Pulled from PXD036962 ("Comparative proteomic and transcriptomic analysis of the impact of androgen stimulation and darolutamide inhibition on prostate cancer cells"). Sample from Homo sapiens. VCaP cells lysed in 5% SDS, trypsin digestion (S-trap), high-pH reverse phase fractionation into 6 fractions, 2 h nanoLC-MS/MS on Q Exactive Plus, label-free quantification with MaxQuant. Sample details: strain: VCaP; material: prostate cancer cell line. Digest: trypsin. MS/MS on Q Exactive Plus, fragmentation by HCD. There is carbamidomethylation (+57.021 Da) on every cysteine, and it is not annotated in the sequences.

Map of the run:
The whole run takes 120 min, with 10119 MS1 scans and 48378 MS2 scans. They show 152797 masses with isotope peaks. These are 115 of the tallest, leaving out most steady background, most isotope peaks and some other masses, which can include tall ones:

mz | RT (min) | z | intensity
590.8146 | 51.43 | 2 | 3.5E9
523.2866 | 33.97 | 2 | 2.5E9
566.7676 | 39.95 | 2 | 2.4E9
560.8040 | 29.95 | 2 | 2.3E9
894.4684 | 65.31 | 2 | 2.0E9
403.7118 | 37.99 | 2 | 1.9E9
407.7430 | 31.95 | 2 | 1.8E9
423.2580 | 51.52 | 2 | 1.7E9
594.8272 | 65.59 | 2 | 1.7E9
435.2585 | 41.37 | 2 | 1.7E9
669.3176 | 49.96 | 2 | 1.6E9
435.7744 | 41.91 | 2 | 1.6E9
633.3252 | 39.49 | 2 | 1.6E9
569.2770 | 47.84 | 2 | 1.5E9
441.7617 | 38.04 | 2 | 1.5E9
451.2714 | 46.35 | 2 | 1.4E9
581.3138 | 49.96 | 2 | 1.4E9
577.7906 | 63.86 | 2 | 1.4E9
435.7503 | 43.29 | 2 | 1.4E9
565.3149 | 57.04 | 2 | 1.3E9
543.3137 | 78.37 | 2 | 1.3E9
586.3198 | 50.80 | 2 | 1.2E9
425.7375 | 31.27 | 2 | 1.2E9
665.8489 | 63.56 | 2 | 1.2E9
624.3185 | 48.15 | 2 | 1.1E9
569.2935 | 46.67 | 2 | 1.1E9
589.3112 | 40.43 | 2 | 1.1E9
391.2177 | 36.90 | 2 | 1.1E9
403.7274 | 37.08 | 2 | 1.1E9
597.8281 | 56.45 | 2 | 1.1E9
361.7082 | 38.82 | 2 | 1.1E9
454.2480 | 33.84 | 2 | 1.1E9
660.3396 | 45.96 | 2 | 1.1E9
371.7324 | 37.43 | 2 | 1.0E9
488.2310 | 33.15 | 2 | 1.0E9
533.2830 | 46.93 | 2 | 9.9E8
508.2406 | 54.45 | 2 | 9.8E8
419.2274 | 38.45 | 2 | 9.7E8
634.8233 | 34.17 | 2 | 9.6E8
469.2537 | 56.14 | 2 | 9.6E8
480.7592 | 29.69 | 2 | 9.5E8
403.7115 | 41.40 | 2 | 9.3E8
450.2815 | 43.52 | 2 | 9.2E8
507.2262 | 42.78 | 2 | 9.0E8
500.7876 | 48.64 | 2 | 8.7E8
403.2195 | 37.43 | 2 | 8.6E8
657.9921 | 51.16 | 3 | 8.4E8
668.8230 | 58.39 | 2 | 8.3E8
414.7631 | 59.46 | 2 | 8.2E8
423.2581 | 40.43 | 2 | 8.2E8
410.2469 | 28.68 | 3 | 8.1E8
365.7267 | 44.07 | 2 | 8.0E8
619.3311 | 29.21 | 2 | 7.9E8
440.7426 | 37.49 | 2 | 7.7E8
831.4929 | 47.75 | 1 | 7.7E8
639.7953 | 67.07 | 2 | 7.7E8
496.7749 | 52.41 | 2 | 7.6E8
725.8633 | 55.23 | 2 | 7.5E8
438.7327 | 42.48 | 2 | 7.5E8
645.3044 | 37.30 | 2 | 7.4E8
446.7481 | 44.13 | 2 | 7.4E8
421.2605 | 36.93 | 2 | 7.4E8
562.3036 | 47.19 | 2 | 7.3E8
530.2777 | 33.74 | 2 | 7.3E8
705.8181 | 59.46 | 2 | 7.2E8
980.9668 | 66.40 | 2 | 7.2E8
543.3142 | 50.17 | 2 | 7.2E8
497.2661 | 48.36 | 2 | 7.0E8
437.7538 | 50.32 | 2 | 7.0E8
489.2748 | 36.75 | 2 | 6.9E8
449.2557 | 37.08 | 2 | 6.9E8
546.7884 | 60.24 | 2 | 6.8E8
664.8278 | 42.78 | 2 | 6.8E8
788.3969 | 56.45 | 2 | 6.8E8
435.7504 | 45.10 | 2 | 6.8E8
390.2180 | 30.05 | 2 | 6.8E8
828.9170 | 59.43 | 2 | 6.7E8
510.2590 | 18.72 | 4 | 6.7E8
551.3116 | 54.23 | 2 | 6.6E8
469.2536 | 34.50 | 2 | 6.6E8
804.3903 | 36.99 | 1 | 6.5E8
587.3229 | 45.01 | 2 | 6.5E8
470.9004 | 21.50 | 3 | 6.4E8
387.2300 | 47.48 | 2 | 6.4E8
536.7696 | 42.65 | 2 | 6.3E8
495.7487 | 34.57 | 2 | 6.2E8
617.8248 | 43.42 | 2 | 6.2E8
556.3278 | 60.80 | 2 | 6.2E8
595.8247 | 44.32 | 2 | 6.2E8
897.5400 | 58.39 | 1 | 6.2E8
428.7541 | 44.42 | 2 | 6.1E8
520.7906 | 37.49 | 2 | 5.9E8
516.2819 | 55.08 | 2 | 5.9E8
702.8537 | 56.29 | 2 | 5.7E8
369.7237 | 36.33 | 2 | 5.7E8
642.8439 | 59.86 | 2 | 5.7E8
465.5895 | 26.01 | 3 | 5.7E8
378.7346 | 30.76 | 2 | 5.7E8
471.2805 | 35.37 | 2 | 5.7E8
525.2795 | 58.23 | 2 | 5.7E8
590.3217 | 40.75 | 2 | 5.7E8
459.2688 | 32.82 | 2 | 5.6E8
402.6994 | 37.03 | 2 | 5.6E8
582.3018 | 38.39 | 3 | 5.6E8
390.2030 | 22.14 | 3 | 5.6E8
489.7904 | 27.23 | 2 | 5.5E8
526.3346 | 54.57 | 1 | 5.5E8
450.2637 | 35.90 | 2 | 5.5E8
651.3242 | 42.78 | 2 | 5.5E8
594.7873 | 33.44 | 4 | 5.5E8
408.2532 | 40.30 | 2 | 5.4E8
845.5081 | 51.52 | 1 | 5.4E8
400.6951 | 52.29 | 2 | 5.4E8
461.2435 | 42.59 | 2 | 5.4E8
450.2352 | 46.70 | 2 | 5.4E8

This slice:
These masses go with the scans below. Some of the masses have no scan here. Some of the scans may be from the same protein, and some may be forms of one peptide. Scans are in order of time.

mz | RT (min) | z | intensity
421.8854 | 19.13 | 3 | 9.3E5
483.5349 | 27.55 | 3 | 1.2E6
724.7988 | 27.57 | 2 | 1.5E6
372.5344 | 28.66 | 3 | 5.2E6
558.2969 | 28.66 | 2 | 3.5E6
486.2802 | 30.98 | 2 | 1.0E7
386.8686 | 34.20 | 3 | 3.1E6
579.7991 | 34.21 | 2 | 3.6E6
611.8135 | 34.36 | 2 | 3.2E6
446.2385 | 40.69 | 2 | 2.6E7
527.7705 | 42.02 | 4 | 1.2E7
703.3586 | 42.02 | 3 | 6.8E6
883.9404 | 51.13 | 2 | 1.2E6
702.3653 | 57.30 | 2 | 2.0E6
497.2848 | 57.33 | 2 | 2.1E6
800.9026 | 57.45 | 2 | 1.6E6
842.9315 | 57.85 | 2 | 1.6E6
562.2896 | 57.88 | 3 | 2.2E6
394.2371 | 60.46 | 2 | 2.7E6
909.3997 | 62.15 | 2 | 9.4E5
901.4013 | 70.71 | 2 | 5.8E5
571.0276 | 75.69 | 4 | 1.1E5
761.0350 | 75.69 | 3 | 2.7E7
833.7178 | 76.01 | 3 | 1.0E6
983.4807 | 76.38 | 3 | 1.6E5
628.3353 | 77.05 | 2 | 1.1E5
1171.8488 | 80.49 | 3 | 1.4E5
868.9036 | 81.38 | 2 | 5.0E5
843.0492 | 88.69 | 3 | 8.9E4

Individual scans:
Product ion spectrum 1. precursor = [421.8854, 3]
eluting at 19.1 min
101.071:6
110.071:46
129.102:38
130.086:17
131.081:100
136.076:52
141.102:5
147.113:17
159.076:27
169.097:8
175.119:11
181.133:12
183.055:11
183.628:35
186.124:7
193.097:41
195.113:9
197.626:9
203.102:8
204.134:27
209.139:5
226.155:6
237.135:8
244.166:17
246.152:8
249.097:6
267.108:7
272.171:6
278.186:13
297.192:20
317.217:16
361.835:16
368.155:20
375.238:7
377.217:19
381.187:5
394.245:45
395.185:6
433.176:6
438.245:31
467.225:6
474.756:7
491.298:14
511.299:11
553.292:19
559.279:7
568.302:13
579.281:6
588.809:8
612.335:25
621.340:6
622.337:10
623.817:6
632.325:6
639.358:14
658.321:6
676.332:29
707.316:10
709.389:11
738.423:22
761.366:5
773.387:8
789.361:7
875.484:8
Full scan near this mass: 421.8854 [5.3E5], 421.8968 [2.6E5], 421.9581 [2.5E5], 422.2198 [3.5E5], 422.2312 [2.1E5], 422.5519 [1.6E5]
First choice: SATEHVQGHLGK (0.99)
What each peak is: 101.071 is imm(Q) | 110.071 is imm(H) | 129.102 is y1-18 | 130.086 is y1-17 | 131.081 is a2 | 147.113 is y1 | 159.076 is b2 | 186.124 is y2-18 | 204.134 is y2 | 317.217 is y3 | 368.155 is int(TEH) | 438.245 is y8^2 | 467.225 is int(TEHV) | 511.299 is y5 | 553.292 is y10^2 | 588.809 is y11^2 | 632.325 is precursor^2 | 639.358 is y6 | 738.423 is y7 | 875.484 is y8
Probable co-eluting peptide: KAPPPPPTSM(ox)PK (3+), giving 244.166 is y2 | 297.192 is b3 | 394.245 is b4 | 491.298 is b5 | 579.281 is y5 | 676.332 is y6 | 773.387 is y7

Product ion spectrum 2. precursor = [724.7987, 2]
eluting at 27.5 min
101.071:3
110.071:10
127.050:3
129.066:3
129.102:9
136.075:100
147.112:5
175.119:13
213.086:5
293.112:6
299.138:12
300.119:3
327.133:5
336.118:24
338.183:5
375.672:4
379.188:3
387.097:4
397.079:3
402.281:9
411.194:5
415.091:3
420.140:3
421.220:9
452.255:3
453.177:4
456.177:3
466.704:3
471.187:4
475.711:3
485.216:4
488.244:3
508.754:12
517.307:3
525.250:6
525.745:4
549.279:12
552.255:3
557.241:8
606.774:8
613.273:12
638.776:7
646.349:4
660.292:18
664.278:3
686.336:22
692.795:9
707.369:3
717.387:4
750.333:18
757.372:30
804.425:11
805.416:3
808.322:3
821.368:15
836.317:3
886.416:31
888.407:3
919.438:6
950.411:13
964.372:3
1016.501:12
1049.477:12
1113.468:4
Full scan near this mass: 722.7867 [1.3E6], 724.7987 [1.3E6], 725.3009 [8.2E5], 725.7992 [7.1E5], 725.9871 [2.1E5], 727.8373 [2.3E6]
First choice: GDYYEAHQM(ox)YR (0.99)
What each peak is: 101.071 is imm(Q) | 110.071 is imm(H) | 136.075 is imm(Y) | 175.119 is y1 | 293.112 is int(YE) | 299.138 is int(YY-28) | 327.133 is int(YY) | 336.118 is b3 | 338.183 is y2 | 375.672 is y5^2 | 379.188 is y6-64^2 | 411.194 is y6^2 | 421.220 is y3-64 | 456.177 is int(YYE) | 466.704 is y7-18^2 | 475.711 is y7^2 | 485.216 is y3 | 549.279 is y4-64 | 557.241 is y8^2 | 606.774 is y9-64^2 | 613.273 is y4 | 638.776 is y9^2 | 686.336 is y5-64 | 692.795 is precursor-64^2 | 750.333 is y5 | 757.372 is y6-64 | 808.322 is a7 | 821.368 is y6 | 836.317 is b7 | 886.416 is y7-64 | 950.411 is y7 | 964.372 is b8 | 1049.477 is y8-64 | 1113.468 is y8

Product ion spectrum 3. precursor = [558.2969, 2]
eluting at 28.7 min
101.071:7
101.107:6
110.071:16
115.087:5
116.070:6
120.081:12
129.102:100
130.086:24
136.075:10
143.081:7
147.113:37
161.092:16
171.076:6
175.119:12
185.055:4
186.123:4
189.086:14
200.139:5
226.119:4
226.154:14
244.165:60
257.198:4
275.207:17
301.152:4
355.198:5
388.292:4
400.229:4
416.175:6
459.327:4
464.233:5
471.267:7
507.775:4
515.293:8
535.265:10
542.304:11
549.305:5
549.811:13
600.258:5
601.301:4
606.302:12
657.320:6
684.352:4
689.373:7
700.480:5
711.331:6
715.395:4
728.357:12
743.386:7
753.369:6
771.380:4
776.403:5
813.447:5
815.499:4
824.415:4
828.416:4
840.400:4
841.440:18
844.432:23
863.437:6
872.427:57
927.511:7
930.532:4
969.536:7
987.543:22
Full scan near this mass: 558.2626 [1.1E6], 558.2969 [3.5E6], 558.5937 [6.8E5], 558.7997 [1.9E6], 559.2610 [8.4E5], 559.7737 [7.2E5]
First choice: TSGLRPMEPK (0.99)
What each peak is: 101.107 is imm(K) | 129.102 is y1-18 | 130.086 is y1-17 | 147.113 is y1 | 161.092 is a2 | 171.076 is b2-18 | 189.086 is b2 | 226.154 is y2-18 | 244.165 is y2 | 301.152 is y5^2 | 355.198 is y3-18 | 507.775 is y9^2 | 515.293 is b5 | 601.301 is y5 | 715.395 is a7 | 743.386 is b7 | 844.432 is a8 | 872.427 is b8 | 927.511 is y8
Probable co-eluting peptide: TSSSFAAAM(ox)AR (2+), giving 175.119 is y1 | 535.265 is y5 | 606.302 is y6 | 753.369 is y7 | 840.400 is y8

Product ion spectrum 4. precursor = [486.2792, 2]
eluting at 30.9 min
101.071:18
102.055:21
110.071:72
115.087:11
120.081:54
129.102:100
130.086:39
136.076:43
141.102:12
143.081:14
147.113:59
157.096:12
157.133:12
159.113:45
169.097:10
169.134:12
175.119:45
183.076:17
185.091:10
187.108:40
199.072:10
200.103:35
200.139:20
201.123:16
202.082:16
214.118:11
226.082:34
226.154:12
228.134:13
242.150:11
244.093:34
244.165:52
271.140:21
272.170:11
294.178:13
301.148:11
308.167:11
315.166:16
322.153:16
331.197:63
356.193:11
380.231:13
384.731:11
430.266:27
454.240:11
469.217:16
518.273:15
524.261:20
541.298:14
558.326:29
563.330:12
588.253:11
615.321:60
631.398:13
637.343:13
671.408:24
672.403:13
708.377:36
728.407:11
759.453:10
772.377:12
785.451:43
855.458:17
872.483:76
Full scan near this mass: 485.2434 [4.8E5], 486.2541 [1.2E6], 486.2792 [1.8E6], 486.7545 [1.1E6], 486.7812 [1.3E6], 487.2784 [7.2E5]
First choice: VSNLQVSPK (0.99)
What each peak is: 101.071 is imm(Q) | 129.102 is y1-18 | 130.086 is y1-17 | 147.113 is y1 | 159.113 is a2 | 169.097 is b2-18 | 187.108 is b2 | 226.154 is y2-18 | 244.165 is y2 | 301.148 is b3 | 315.166 is int(SNL) | 331.197 is y3 | 356.193 is int(NLQ) | 430.266 is y4 | 541.298 is y5-17 | 558.326 is y5 | 671.408 is y6 | 785.451 is y7 | 855.458 is y8-17 | 872.483 is y8

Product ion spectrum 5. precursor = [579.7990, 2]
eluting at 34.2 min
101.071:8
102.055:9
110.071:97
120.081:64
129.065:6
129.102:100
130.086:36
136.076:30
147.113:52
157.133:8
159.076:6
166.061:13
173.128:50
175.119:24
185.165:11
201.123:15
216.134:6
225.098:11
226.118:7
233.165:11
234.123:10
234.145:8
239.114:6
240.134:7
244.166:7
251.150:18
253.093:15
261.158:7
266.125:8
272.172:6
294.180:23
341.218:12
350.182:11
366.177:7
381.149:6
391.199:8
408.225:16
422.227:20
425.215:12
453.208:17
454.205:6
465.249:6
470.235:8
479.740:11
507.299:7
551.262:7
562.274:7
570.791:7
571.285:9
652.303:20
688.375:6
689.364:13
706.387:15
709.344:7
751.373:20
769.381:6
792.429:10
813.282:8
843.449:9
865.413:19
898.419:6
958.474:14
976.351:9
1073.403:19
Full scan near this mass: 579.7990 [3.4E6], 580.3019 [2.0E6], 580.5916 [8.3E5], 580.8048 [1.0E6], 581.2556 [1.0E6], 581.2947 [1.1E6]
First choice: SLDHQAVNFK (0.90); alternatively SLDHQGINFK (0.05)
What each peak is under the best match: 101.071 is imm(Q) | 110.071 is imm(H) | 120.081 is imm(F) | 129.102 is y1-18 | 130.086 is y1-17 | 147.113 is y1 | 173.128 is a2 | 201.123 is b2 | 225.098 is int(DH-28) | 253.093 is int(DH) | 266.125 is int(HQ) | 294.180 is y2 | 366.177 is int(LDH) | 381.149 is int(DHQ) | 391.199 is y3-17 | 408.225 is y3 | 422.227 is y7^2 | 425.215 is a4 | 453.208 is b4 | 479.740 is y8^2 | 570.791 is precursor-18^2 | 571.285 is precursor-17^2 | 652.303 is b6 | 689.364 is y6-17 | 706.387 is y6 | 751.373 is b7 | 843.449 is y7 | 865.413 is b8 | 958.474 is y8

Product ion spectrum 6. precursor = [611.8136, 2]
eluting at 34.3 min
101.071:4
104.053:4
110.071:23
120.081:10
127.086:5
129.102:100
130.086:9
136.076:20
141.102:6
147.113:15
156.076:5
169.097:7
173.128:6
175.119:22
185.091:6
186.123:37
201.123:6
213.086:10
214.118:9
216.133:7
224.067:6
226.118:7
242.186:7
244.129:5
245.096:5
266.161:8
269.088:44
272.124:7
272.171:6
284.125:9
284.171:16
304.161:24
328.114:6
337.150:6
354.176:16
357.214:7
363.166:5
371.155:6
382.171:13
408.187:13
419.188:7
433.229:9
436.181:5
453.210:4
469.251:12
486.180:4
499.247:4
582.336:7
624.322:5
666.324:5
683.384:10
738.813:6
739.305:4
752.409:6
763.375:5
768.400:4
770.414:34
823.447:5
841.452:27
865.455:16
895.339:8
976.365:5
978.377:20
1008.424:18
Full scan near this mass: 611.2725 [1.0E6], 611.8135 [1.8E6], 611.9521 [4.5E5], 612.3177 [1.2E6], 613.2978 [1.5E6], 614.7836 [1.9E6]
First choice: D(-h2o)GNLASTLGQHK (0.85)
What each peak is: 101.071 is imm(Q) | 110.071 is imm(H) | 129.102 is y1-18 | 130.086 is y1-17 | 147.113 is y1 | 266.161 is y2-18 | 269.088 is b3 | 284.171 is y2 | 354.176 is a4 | 382.171 is b4 | 436.181 is b5-17 | 453.210 is b5 | 469.251 is y4 | 582.336 is y5 | 683.384 is y6 | 752.409 is y7-18 | 770.414 is y7 | 823.447 is y8-18 | 841.452 is y8

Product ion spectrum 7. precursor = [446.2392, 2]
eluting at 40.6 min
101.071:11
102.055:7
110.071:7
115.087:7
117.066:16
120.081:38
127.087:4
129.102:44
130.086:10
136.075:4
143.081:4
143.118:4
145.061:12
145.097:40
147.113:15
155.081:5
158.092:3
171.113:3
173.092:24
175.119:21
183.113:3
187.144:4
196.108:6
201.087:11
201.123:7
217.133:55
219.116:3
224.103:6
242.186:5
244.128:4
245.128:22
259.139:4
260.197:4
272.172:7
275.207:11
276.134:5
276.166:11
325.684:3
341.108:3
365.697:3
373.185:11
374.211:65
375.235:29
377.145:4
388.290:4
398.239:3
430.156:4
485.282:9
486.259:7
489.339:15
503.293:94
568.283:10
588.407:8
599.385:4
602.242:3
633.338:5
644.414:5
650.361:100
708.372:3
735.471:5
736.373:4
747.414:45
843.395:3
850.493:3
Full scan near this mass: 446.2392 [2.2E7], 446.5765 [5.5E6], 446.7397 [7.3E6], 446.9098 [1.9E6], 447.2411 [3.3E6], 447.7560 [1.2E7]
First choice: GSPFQVTR (0.99)
What each peak is: 101.071 is imm(Q) | 117.066 is a2 | 120.081 is imm(F) | 145.061 is b2 | 158.092 is y1-17 | 175.119 is y1 | 183.113 is int(VT-18) | 201.123 is int(VT) | 217.133 is int(PF-28) | 224.103 is b3-18 | 245.128 is int(PF) | 259.139 is y2-17 | 276.134 is int(FQ) | 276.166 is y2 | 325.684 is y5^2 | 365.697 is y6-17^2 | 373.185 is int(PFQ) | 374.211 is y6^2 | 375.235 is y3 | 485.282 is y4-18 | 503.293 is y4 | 633.338 is y5-17 | 650.361 is y5 | 747.414 is y6

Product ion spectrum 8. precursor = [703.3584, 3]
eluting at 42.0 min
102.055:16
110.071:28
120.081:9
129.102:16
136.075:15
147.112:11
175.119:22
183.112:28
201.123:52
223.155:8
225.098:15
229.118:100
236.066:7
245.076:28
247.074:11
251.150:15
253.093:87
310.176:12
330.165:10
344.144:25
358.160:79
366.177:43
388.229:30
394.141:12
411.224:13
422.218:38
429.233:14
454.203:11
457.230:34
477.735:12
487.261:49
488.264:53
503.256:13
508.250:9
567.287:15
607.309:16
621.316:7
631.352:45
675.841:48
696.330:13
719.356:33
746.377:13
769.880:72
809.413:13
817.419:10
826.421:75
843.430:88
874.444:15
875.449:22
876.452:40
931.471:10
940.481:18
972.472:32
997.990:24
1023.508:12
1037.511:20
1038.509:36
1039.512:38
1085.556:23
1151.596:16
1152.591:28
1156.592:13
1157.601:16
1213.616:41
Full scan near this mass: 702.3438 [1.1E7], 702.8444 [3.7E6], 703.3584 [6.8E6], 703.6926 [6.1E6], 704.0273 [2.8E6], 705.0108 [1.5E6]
First choice: LDEVITSHGAIEPDKDNVR (0.99)
What each peak is: 102.055 is imm(E) | 110.071 is imm(H) | 175.119 is y1 | 201.123 is a2 | 225.098 is int(SH) | 229.118 is b2 | 245.076 is int(DE) | 330.165 is a3 | 344.144 is int(DEV) | 358.160 is b3 | 388.229 is y3 | 411.224 is int(AIEP) | 422.218 is y7^2 | 429.233 is a4 | 457.230 is b4 | 477.735 is y8-18^2 | 503.256 is y4 | 607.309 is y11^2 | 631.352 is y5 | 675.841 is y12^2 | 719.356 is y13^2 | 746.377 is y6 | 769.880 is y14^2 | 817.419 is y15-18^2 | 826.421 is y15^2 | 843.430 is y7 | 931.471 is y17-18^2 | 940.481 is y17^2 | 972.472 is y8 | 997.990 is y18^2 | 1023.508 is b10 | 1085.556 is y9 | 1156.592 is y10 | 1157.601 is y10 iso1 | 1213.616 is y11

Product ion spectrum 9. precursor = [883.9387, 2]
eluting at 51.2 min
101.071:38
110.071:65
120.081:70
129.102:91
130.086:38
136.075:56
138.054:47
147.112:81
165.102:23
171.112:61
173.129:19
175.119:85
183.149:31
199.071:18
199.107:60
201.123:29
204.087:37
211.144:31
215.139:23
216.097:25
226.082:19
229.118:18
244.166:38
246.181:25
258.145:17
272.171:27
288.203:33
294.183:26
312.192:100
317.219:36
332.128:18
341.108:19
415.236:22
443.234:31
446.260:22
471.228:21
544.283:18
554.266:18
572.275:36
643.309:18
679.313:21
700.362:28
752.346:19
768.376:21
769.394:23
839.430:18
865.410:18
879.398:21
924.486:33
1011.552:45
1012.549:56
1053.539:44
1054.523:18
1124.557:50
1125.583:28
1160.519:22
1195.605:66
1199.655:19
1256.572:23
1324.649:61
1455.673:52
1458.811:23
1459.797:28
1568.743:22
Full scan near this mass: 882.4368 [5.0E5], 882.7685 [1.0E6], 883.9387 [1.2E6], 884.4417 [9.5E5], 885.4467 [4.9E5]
First choice: TPLMEAAENNHLEAVK (0.99)
What each peak is: 110.071 is imm(H) | 129.102 is y1-18 | 130.086 is y1-17 | 147.112 is y1 | 171.112 is a2 | 183.149 is int(PL-28) | 199.107 is b2 | 211.144 is int(PL) | 246.181 is y2 | 294.183 is b3-18 | 312.192 is b3 | 317.219 is y3 | 332.128 is int(MEA) | 415.236 is a4 | 443.234 is b4 | 446.260 is y4 | 471.228 is int(PLME) | 544.283 is a5 | 554.266 is b5-18 | 572.275 is b5 | 643.309 is b6 | 752.346 is b14-18^2 | 924.486 is y8 | 1053.539 is y9 | 1124.557 is y10 | 1195.605 is y11 | 1324.649 is y12 | 1455.673 is y13

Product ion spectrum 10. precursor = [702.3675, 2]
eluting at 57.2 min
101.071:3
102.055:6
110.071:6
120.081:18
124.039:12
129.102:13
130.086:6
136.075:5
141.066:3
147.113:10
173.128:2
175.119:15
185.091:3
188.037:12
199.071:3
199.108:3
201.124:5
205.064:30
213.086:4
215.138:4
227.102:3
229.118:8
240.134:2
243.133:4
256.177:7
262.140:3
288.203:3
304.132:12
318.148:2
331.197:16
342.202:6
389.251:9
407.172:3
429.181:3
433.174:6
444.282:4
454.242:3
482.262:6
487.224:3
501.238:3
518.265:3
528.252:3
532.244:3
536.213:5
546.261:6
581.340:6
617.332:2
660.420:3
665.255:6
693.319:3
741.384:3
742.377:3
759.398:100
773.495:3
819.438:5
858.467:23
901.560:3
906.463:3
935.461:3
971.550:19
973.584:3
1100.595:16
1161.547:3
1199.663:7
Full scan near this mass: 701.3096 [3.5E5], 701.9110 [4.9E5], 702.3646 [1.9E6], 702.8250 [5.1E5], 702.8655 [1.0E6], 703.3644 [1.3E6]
First choice: GM(ox)VELVPASDTLR (0.90)
What each peak is: 102.055 is imm(E) | 141.066 is b2-64 | 175.119 is y1 | 201.124 is int(VE-28) | 205.064 is b2 | 215.138 is int(TL) | 229.118 is int(VE) | 240.134 is b3-64 | 243.133 is int(EL) | 288.203 is y2 | 304.132 is b3 | 342.202 is int(VEL) | 389.251 is y3 | 433.174 is b4 | 482.262 is b5-64 | 518.265 is a5 | 528.252 is b5-18 | 546.261 is b5 | 741.384 is y7-18 | 742.377 is b7 | 759.398 is y7 | 858.467 is y8 | 971.550 is y9 | 1100.595 is y10 | 1199.663 is y11

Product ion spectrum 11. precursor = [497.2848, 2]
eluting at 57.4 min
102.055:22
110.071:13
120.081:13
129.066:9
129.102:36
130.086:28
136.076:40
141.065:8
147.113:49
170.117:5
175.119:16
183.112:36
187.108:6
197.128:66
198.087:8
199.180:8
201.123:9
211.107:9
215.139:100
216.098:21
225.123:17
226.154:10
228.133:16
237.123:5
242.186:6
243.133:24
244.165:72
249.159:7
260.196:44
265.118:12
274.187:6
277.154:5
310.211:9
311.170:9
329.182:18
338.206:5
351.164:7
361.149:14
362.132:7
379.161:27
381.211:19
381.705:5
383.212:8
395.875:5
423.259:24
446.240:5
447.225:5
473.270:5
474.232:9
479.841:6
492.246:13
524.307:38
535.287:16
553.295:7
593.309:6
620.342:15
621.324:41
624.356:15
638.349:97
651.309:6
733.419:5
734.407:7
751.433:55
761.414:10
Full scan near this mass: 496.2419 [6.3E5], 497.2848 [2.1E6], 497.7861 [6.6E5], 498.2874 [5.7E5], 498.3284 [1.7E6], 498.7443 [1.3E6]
First choice: ELINTYLK (0.99)
What each peak is: 102.055 is a1 | 129.102 is y1-18 | 130.086 is y1-17 | 136.076 is imm(Y) | 147.113 is y1 | 198.087 is int(NT-18) | 215.139 is a2 | 216.098 is int(NT) | 225.123 is b2-18 | 228.133 is int(IN) | 237.123 is int(TY-28) | 242.186 is y2-18 | 243.133 is b2 | 249.159 is int(YL-28) | 260.196 is y2 | 265.118 is int(TY) | 277.154 is int(YL) | 311.170 is int(INT-18) | 329.182 is int(INT) | 338.206 is b3-18 | 361.149 is int(NTY-18) | 379.161 is int(NTY) | 423.259 is y3 | 492.246 is int(INTY) | 524.307 is y4 | 553.295 is b5-18 | 620.342 is y5-18 | 621.324 is y5-17 | 638.349 is y5 | 733.419 is y6-18 | 734.407 is y6-17 | 751.433 is y6

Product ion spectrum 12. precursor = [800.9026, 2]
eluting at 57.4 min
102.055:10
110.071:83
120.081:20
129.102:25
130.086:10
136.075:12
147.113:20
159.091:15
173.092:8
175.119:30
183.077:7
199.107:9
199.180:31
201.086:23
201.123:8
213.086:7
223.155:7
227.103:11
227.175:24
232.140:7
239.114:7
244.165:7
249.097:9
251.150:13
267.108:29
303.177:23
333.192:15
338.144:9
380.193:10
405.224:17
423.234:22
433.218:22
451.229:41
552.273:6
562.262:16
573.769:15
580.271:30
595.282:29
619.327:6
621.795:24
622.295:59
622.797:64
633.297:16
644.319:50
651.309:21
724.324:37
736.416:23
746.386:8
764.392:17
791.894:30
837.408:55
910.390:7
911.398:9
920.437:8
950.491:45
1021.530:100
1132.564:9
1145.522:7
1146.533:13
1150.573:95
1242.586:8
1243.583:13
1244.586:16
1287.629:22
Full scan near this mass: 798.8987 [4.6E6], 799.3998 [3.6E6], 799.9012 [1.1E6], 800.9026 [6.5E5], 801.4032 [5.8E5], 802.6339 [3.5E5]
First choice: EALHEALLEYEAGR (0.99)
What each peak is: 102.055 is a1 | 110.071 is imm(H) | 136.075 is imm(Y) | 173.092 is a2 | 175.119 is y1 | 183.077 is b2-18 | 199.180 is int(LL-28) | 201.086 is b2 | 223.155 is int(LH-28) | 227.175 is int(LL) | 232.140 is y2 | 239.114 is int(HE-28) | 249.097 is int(HE-18) | 251.150 is int(LH) | 267.108 is int(HE) | 303.177 is y3 | 338.144 is int(HEA) | 380.193 is int(LHE) | 423.234 is a4 | 433.218 is b4-18 | 451.229 is b4 | 552.273 is a5 | 562.262 is b5-18 | 580.271 is b5 | 595.282 is y5 | 633.297 is b6-18 | 644.319 is y11^2 | 651.309 is b6 | 724.324 is y6 | 746.386 is b7-18 | 764.392 is b7 | 791.894 is precursor-18^2 | 837.408 is y7 | 950.491 is y8 | 1021.530 is y9 | 1132.564 is y10-18 | 1150.573 is y10 | 1287.629 is y11

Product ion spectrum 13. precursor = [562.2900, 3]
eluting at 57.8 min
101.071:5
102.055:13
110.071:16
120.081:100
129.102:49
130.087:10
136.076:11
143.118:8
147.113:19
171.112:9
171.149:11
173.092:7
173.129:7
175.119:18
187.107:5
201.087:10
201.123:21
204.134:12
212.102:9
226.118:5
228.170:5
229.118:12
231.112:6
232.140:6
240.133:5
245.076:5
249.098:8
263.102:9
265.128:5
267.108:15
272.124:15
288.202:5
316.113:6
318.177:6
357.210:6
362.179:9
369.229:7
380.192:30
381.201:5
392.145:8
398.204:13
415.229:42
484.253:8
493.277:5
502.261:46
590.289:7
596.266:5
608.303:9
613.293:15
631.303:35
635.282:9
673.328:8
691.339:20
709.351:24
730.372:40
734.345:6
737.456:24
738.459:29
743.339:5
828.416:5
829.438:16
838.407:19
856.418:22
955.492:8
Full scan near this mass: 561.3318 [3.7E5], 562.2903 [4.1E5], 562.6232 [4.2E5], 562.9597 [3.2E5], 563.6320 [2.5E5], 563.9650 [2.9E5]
First choice: EHIIDTFVVESPNGK (0.99)
What each peak is: 102.055 is a1 | 110.071 is imm(H) | 120.081 is imm(F) | 129.102 is y1-18 | 130.087 is y1-17 | 147.113 is y1 | 187.107 is y2-17 | 201.123 is int(ID-28) | 204.134 is y2 | 212.102 is int(PN) | 229.118 is int(ID) | 249.098 is b2-18 | 267.108 is b2 | 318.177 is y3 | 362.179 is b3-18 | 380.192 is b3 | 398.204 is y4-17 | 415.229 is y4 | 484.253 is y5-18 | 493.277 is b4 | 502.261 is y5 | 590.289 is b5-18 | 608.303 is b5 | 613.293 is y6-18 | 631.303 is y6 | 691.339 is b6-18 | 709.351 is b6 | 730.372 is y7 | 829.438 is y8 | 838.407 is b7-18 | 856.418 is b7 | 955.492 is b8

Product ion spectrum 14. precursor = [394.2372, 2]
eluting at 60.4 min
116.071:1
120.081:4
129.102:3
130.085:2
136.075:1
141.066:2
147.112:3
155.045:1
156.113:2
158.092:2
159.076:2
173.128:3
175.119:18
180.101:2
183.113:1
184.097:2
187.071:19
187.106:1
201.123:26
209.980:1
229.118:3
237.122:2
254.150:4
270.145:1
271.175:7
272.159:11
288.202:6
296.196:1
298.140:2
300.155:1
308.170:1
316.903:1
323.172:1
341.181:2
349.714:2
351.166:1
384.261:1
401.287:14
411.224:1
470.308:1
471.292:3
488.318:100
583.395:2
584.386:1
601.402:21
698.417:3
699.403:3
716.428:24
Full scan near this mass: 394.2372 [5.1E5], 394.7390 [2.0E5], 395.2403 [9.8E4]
First choice: AN(deam)LSLLR (0.99)
What each peak is: 158.092 is y1-17 | 159.076 is a2 | 173.128 is int(LS-28) | 175.119 is y1 | 183.113 is int(LS-18) | 187.071 is b2 | 201.123 is int(LS) | 229.118 is int(N(deam)L) | 271.175 is y2-17 | 272.159 is a3 | 288.202 is y2 | 300.155 is b3 | 349.714 is y6-18^2 | 384.261 is y3-17 | 401.287 is y3 | 470.308 is y4-18 | 471.292 is y4-17 | 488.318 is y4 | 583.395 is y5-18 | 601.402 is y5 | 698.417 is y6-18 | 699.403 is y6-17 | 716.428 is y6

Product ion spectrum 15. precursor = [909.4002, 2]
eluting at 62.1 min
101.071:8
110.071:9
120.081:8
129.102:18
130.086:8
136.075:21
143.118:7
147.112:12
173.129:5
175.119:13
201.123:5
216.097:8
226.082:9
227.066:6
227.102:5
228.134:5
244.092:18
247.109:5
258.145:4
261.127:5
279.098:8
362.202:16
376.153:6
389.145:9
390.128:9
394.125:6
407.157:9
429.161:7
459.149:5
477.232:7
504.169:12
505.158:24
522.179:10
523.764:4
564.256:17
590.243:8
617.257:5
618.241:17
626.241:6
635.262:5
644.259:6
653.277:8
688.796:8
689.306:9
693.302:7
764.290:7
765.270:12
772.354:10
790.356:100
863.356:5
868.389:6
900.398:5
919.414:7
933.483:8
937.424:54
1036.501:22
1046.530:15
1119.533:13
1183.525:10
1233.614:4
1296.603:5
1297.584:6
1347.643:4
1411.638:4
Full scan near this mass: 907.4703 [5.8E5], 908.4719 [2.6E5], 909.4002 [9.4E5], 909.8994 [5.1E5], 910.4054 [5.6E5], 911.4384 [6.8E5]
First choice: QDYDLM(ox)VFPESDSQK (0.99)
What each peak is: 101.071 is a1 | 120.081 is imm(F) | 129.102 is y1-18 | 130.086 is y1-17 | 136.075 is imm(Y) | 147.112 is y1 | 216.097 is a2 | 226.082 is b2-18 | 227.066 is b2-17 | 227.102 is int(PE) | 244.092 is b2 | 247.109 is int(M(ox)V) | 258.145 is y2-17 | 261.127 is int(LM(ox)) | 279.098 is int(DY) | 362.202 is y3 | 376.153 is int(DLM(ox)) | 389.145 is b3-18 | 390.128 is b3-17 | 394.125 is int(DYD) | 407.157 is b3 | 429.161 is int(PESD) | 477.232 is y4 | 504.169 is b4-18 | 505.158 is b4-17 | 522.179 is b4 | 564.256 is y5 | 617.257 is b5-18 | 618.241 is b5-17 | 635.262 is b5 | 693.302 is y6 | 764.290 is b6-18 | 765.270 is b6-17 | 772.354 is y7-18 | 790.356 is y7 | 863.356 is b7-18 | 900.398 is precursor-18^2 | 919.414 is y8-18 | 937.424 is y8 | 1036.501 is y9 | 1119.533 is y10-64 | 1183.525 is y10 | 1296.603 is y11 | 1347.643 is y12-64 | 1411.638 is y12

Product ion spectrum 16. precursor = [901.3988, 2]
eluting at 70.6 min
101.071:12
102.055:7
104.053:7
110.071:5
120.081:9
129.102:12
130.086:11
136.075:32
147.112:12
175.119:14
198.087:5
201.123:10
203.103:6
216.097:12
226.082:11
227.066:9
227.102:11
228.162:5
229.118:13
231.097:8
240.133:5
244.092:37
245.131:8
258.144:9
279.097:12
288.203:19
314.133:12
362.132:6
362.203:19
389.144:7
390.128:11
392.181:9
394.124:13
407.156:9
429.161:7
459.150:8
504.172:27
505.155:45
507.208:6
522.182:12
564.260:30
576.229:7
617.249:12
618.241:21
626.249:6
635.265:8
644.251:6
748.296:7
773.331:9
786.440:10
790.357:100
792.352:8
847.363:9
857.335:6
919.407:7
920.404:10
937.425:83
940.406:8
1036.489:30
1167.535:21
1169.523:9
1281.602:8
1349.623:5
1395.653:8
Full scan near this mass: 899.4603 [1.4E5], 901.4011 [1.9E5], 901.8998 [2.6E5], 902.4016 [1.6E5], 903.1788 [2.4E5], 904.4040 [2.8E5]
Compared with scan 15, the neutral mass is about 16.00 Da lighter. The peaks in common include that scan's b4, b5, y1, y3, y5, y7, y8 and y9. Moved by the same mass: that scan's y10 to 1167.535, y12 to 1395.653.
First choice: QDYDLMVFPESDSQK (0.99)
What each peak is: 101.071 is a1 | 102.055 is imm(E) | 104.053 is imm(M) | 120.081 is imm(F) | 129.102 is y1-18 | 130.086 is y1-17 | 136.075 is imm(Y) | 147.112 is y1 | 201.123 is int(DL-28) | 216.097 is a2 | 226.082 is b2-18 | 227.066 is b2-17 | 227.102 is int(PE) | 229.118 is int(DL) | 244.092 is b2 | 245.131 is int(LM) | 258.144 is y2-17 | 279.097 is int(DY) | 314.133 is int(PES) | 362.203 is y3 | 389.144 is b3-18 | 390.128 is b3-17 | 392.181 is int(YDL) | 394.124 is int(DYD) | 407.156 is b3 | 429.161 is int(PESD) | 504.172 is b4-18 | 505.155 is b4-17 | 507.208 is int(DYDL) | 522.182 is b4 | 564.260 is y5 | 618.241 is b5-17 | 635.265 is b5 | 644.251 is int(PESDSQ) | 748.296 is b6-18 | 773.331 is y7-17 | 790.357 is y7 | 847.363 is b7-18 | 919.407 is y8-18 | 920.404 is y8-17 | 937.425 is y8 | 1036.489 is y9 | 1167.535 is y10 | 1395.653 is y12

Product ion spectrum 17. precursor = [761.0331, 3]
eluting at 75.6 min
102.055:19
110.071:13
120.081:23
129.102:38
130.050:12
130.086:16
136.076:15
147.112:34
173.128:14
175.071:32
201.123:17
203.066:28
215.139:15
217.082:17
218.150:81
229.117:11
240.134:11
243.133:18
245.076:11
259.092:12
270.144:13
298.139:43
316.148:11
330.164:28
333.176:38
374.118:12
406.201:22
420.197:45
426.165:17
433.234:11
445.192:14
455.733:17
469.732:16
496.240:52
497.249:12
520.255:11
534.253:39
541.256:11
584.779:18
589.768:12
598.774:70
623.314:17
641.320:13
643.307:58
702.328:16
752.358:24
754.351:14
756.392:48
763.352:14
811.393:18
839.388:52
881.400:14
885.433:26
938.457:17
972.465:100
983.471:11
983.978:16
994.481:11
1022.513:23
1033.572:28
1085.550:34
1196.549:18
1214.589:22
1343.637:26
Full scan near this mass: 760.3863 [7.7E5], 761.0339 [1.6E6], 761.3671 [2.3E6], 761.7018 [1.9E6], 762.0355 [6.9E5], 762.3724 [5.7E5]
First choice: DSIEKEHVEEISELFYDAK (0.99)
What each peak is: 102.055 is imm(E) | 110.071 is imm(H) | 120.081 is imm(F) | 129.102 is y1-18 | 130.086 is y1-17 | 136.076 is imm(Y) | 147.112 is y1 | 175.071 is a2 | 201.123 is y2-17 | 203.066 is b2 | 215.139 is int(IE-28) | 217.082 is int(SE) | 218.150 is y2 | 229.117 is int(VE) | 243.133 is int(IE) | 259.092 is int(EE) | 298.139 is b3-18 | 316.148 is b3 | 330.164 is int(SIE) | 333.176 is y3 | 420.197 is b7^2 | 426.165 is int(FYD) | 445.192 is b4 | 469.732 is b8^2 | 496.240 is y4 | 534.253 is b9^2 | 589.768 is b10-18^2 | 598.774 is b10^2 | 643.307 is y5 | 702.328 is b6 | 754.351 is b13-18^2 | 756.392 is y6 | 763.352 is b13^2 | 811.393 is a7 | 839.388 is b7 | 885.433 is y7 | 938.457 is b8 | 972.465 is y8 | 983.471 is y16^2 | 983.978 is y16^2 iso1 | 1085.550 is y9 | 1196.549 is b10 | 1214.589 is y10 | 1343.637 is y11

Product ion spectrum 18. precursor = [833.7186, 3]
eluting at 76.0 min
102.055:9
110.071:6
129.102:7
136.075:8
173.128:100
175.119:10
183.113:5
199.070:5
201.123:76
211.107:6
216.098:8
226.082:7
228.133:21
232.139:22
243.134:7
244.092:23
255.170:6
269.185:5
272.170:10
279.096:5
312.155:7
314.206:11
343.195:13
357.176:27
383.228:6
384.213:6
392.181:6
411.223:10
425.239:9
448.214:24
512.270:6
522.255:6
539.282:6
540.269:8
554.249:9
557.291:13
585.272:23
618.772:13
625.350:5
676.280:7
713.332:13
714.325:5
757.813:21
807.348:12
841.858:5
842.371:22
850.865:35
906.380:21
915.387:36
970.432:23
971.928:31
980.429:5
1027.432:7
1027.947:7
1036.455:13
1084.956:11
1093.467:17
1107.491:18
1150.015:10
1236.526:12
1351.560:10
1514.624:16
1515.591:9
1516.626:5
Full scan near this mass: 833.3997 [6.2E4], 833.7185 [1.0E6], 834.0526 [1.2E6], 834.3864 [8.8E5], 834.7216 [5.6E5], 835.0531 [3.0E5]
First choice: SLLNEIESVYDEHQEQHSEGR (0.99)
What each peak is: 102.055 is imm(E) | 110.071 is imm(H) | 136.075 is imm(Y) | 173.128 is a2 | 175.119 is y1 | 183.113 is b2-18 | 201.123 is b2 | 216.098 is y4-17^2 | 226.082 is int(NE-18) | 228.133 is int(LN) | 232.139 is y2 | 243.134 is int(EI) | 244.092 is int(NE) | 279.096 is int(YD) | 314.206 is b3 | 357.176 is int(LNE) | 411.223 is b4-17 | 448.214 is y4 | 539.282 is b5-18 | 540.269 is b5-17 | 554.249 is y9^2 | 557.291 is b5 | 585.272 is y5 | 618.772 is y10^2 | 676.280 is y11^2 | 713.332 is y6 | 757.813 is y12^2 | 807.348 is y13^2 | 841.858 is y14-18^2 | 842.371 is y7 | 850.865 is y14^2 | 906.380 is y15-18^2 | 915.387 is y15^2 | 970.432 is y8 | 971.928 is y16^2 | 1036.455 is y17^2 | 1084.956 is y18-17^2 | 1093.467 is y18^2 | 1107.491 is y9 | 1150.015 is y19^2 | 1236.526 is y10 | 1351.560 is y11 | 1514.624 is y12

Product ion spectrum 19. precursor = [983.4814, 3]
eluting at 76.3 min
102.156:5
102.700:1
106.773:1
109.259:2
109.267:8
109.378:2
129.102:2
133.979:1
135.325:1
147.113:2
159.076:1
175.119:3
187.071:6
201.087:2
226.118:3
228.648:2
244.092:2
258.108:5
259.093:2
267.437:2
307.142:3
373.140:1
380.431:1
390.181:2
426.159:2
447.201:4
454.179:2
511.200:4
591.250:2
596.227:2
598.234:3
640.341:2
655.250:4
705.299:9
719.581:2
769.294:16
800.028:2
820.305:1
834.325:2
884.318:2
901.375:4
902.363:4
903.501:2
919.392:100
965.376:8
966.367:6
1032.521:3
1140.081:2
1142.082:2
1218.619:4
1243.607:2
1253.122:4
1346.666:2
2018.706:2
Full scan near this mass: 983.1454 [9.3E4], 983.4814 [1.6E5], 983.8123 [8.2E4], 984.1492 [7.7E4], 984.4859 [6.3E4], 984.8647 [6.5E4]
First choice: GEGEAPQSLLTM(ox)EEIQSVEETQIKER selected as M+1 (0.85); alternatively GEGEAPQ(deam)SLLTM(ox)EEIQSVEETQIKER (0.05)
What each peak is under the best match: 159.076 is a2 | 175.119 is y1 | 187.071 is b2 | 244.092 is b3 | 373.140 is b4 | 426.159 is b5-18 | 903.501 is y7 | 1032.521 is y8 | 1140.081 is y19^2 | 1218.619 is y10 | 1243.607 is y21-18^2 | 1346.666 is y11

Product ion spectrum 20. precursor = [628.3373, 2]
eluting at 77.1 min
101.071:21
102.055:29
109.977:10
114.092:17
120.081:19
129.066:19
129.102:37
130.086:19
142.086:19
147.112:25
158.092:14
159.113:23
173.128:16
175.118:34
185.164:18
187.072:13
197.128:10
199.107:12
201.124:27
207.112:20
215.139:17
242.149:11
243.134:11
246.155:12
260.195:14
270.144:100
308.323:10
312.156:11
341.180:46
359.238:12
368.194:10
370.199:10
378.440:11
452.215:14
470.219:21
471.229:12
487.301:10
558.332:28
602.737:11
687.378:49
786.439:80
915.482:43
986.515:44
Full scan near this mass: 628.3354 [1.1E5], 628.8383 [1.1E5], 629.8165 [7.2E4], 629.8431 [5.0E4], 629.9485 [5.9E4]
First choice: (fo)-IQAEVEAQLAR (0.90)
What each peak is: 101.071 is imm(Q) | 102.055 is imm(E) | 114.092 is a1 | 142.086 is b1 | 158.092 is y1-17 | 175.118 is y1 | 242.149 is a2 | 246.155 is y2 | 270.144 is b2 | 341.180 is b3 | 359.238 is y3 | 452.215 is b4-18 | 470.219 is b4 | 487.301 is y4 | 558.332 is y5 | 687.378 is y6 | 786.439 is y7 | 915.482 is y8 | 986.515 is y9

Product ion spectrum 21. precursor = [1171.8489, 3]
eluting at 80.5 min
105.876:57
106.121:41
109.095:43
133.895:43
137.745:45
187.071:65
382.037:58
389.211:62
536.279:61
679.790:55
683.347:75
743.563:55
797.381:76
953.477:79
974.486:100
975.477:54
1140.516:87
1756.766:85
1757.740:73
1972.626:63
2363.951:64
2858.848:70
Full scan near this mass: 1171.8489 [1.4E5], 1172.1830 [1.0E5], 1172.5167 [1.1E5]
First choice: not identified

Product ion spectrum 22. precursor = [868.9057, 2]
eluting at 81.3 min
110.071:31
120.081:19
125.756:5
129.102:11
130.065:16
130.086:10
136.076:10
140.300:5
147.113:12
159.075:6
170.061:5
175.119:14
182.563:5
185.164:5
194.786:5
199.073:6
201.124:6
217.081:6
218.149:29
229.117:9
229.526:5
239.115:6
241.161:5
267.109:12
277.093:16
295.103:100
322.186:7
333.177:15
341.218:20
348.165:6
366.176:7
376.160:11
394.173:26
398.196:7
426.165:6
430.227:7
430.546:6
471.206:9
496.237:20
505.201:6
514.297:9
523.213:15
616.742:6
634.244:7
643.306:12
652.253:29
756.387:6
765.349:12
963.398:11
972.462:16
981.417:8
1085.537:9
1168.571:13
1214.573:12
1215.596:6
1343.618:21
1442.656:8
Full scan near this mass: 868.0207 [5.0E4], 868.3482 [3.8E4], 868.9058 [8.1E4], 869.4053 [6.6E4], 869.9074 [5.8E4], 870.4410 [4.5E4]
Relative to scan 17, this peptide measures about 544.28 Da lighter. The peaks in common include that scan's y3, y4, y5, y6, y8, y9, y10 and y11. Shifted by that mass: that scan's b7 to 295.103 (b2 here), b8 to 394.173 (b3 here), b10 to 652.253 (b5 here).
First choice: (fo)-EHVEEISELFYDAK (0.90)
What each peak is: 110.071 is imm(H) | 120.081 is imm(F) | 129.102 is y1-18 | 130.086 is y1-17 | 136.076 is imm(Y) | 147.113 is y1 | 201.124 is y2-17 | 217.081 is int(SE) | 218.149 is y2 | 229.117 is int(VE) | 267.109 is a2 | 277.093 is b2-18 | 295.103 is b2 | 333.177 is y3 | 366.176 is a3 | 376.160 is b3-18 | 394.173 is b3 | 426.165 is int(FYD) | 496.237 is y4 | 505.201 is b4-18 | 523.213 is b4 | 634.244 is b5-18 | 643.306 is y5 | 652.253 is b5 | 756.387 is y6 | 765.349 is b6 | 963.398 is b8-18 | 972.462 is y8 | 981.417 is b8 | 1085.537 is y9 | 1214.573 is y10 | 1343.618 is y11

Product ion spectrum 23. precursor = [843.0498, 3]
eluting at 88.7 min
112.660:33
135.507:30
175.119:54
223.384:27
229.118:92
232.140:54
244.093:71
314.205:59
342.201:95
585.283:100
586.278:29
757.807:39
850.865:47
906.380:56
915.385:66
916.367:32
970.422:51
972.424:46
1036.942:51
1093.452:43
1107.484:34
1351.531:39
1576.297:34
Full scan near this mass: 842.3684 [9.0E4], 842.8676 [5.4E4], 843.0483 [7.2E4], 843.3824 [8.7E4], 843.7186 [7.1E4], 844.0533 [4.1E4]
Against scan 18, the neutral mass is about 27.99 Da heavier. The peaks in common include that scan's y1, y2, y8, y9, y12^2, y14^2 and y15^2. Moved by the same mass: scan 18's b2 to 229.118, b3 to 342.201, b5 to 585.283.
First choice: (fo)-SLLNEIESVYDEHQEQHSEGR (0.85)
What each peak is: 175.119 is y1 | 229.118 is b2 | 232.140 is y2 | 244.093 is int(NE) | 314.205 is a3 | 342.201 is b3 | 585.283 is b5 | 757.807 is y12^2 | 850.865 is y14^2 | 906.380 is y15-18^2 | 915.385 is y15^2 | 970.422 is y8 | 1107.484 is y9

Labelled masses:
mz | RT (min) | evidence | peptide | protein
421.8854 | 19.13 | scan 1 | SATEHVQGHLGK | GRK2
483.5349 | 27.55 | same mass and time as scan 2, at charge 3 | GDYYEAHQM(ox)YR | GET4
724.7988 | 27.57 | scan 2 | GDYYEAHQM(ox)YR | GET4
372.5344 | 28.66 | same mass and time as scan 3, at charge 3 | TSGLRPMEPK | NMT2
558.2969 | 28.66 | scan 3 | TSGLRPMEPK | NMT2
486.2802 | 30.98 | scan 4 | VSNLQVSPK | PIK3C2A
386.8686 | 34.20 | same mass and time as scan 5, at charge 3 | SLDHQAVNFK | SIN3B
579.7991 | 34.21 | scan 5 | SLDHQAVNFK | SIN3B
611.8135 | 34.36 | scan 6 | D(-h2o)GNLASTLGQHK | TBL1XR1 (or a close relative)
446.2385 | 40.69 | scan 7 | GSPFQVTR | DPP3
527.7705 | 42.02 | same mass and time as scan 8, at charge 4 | LDEVITSHGAIEPDKDNVR | NMT2
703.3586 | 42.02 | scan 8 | LDEVITSHGAIEPDKDNVR | NMT2
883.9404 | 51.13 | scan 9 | TPLMEAAENNHLEAVK | EHMT1
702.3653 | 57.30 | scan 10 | GM(ox)VELVPASDTLR | PIK3C2A
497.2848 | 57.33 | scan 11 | ELINTYLK | NMT2
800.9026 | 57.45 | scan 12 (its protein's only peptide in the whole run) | EALHEALLEYEAGR | ESRRA (rests on one peptide)
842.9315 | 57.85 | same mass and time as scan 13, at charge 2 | EHIIDTFVVESPNGK | NMT2
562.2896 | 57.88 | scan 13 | EHIIDTFVVESPNGK | NMT2
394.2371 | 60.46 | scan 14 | AN(deam)LSLLR | SFPQ
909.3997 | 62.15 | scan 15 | QDYDLM(ox)VFPESDSQK | PIK3C2A
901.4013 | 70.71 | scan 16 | QDYDLMVFPESDSQK | PIK3C2A
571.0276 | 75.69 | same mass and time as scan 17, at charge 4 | DSIEKEHVEEISELFYDAK | RUVBL1
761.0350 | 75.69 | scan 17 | DSIEKEHVEEISELFYDAK | RUVBL1
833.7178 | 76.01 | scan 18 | SLLNEIESVYDEHQEQHSEGR | SIN3B
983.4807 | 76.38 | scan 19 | GEGEAPQSLLTM(ox)EEIQSVEETQIKER selected as M+1 | GRK2
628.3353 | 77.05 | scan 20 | (fo)-IQAEVEAQLAR | MYO6
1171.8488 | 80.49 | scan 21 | unlabelled | -
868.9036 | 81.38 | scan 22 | (fo)-EHVEEISELFYDAK | RUVBL1
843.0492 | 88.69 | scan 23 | (fo)-SLLNEIESVYDEHQEQHSEGR | SIN3B

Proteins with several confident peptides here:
- Scans 1 and 19: 2 peptides of Beta-adrenergic receptor kinase 1 (GRK2, P25098). These scans cover residues 127-138 and 592-617 of its 689 residues.
- Scans 3, 8, 11 and 13: 4 peptides of Glycylpeptide N-tetradecanoyltransferase 2 (NMT2, O60551). These scans cover residues 130-148, 337-346, 353-360 and 381-395 of its 498 residues.
- Scans 4, 10, 15 and 16: 3 peptides of Phosphatidylinositol 4-phosphate 3-kinase C2 domain-containing subunit alpha (PIK3C2A, O00443). These scans cover residues 71-85, 253-261 and 1182-1194 of its 1686 residues.
- Scans 5, 18 and 23: 2 peptides of Paired amphipathic helix protein Sin3b (SIN3B, O75182). These scans cover residues 603-612 and 623-643 of its 1162 residues.
- Scans 17 and 22: 2 peptides of RuvB-like 1 (RUVBL1, Q9Y265). These scans cover residues 423-441 of its 456 residues.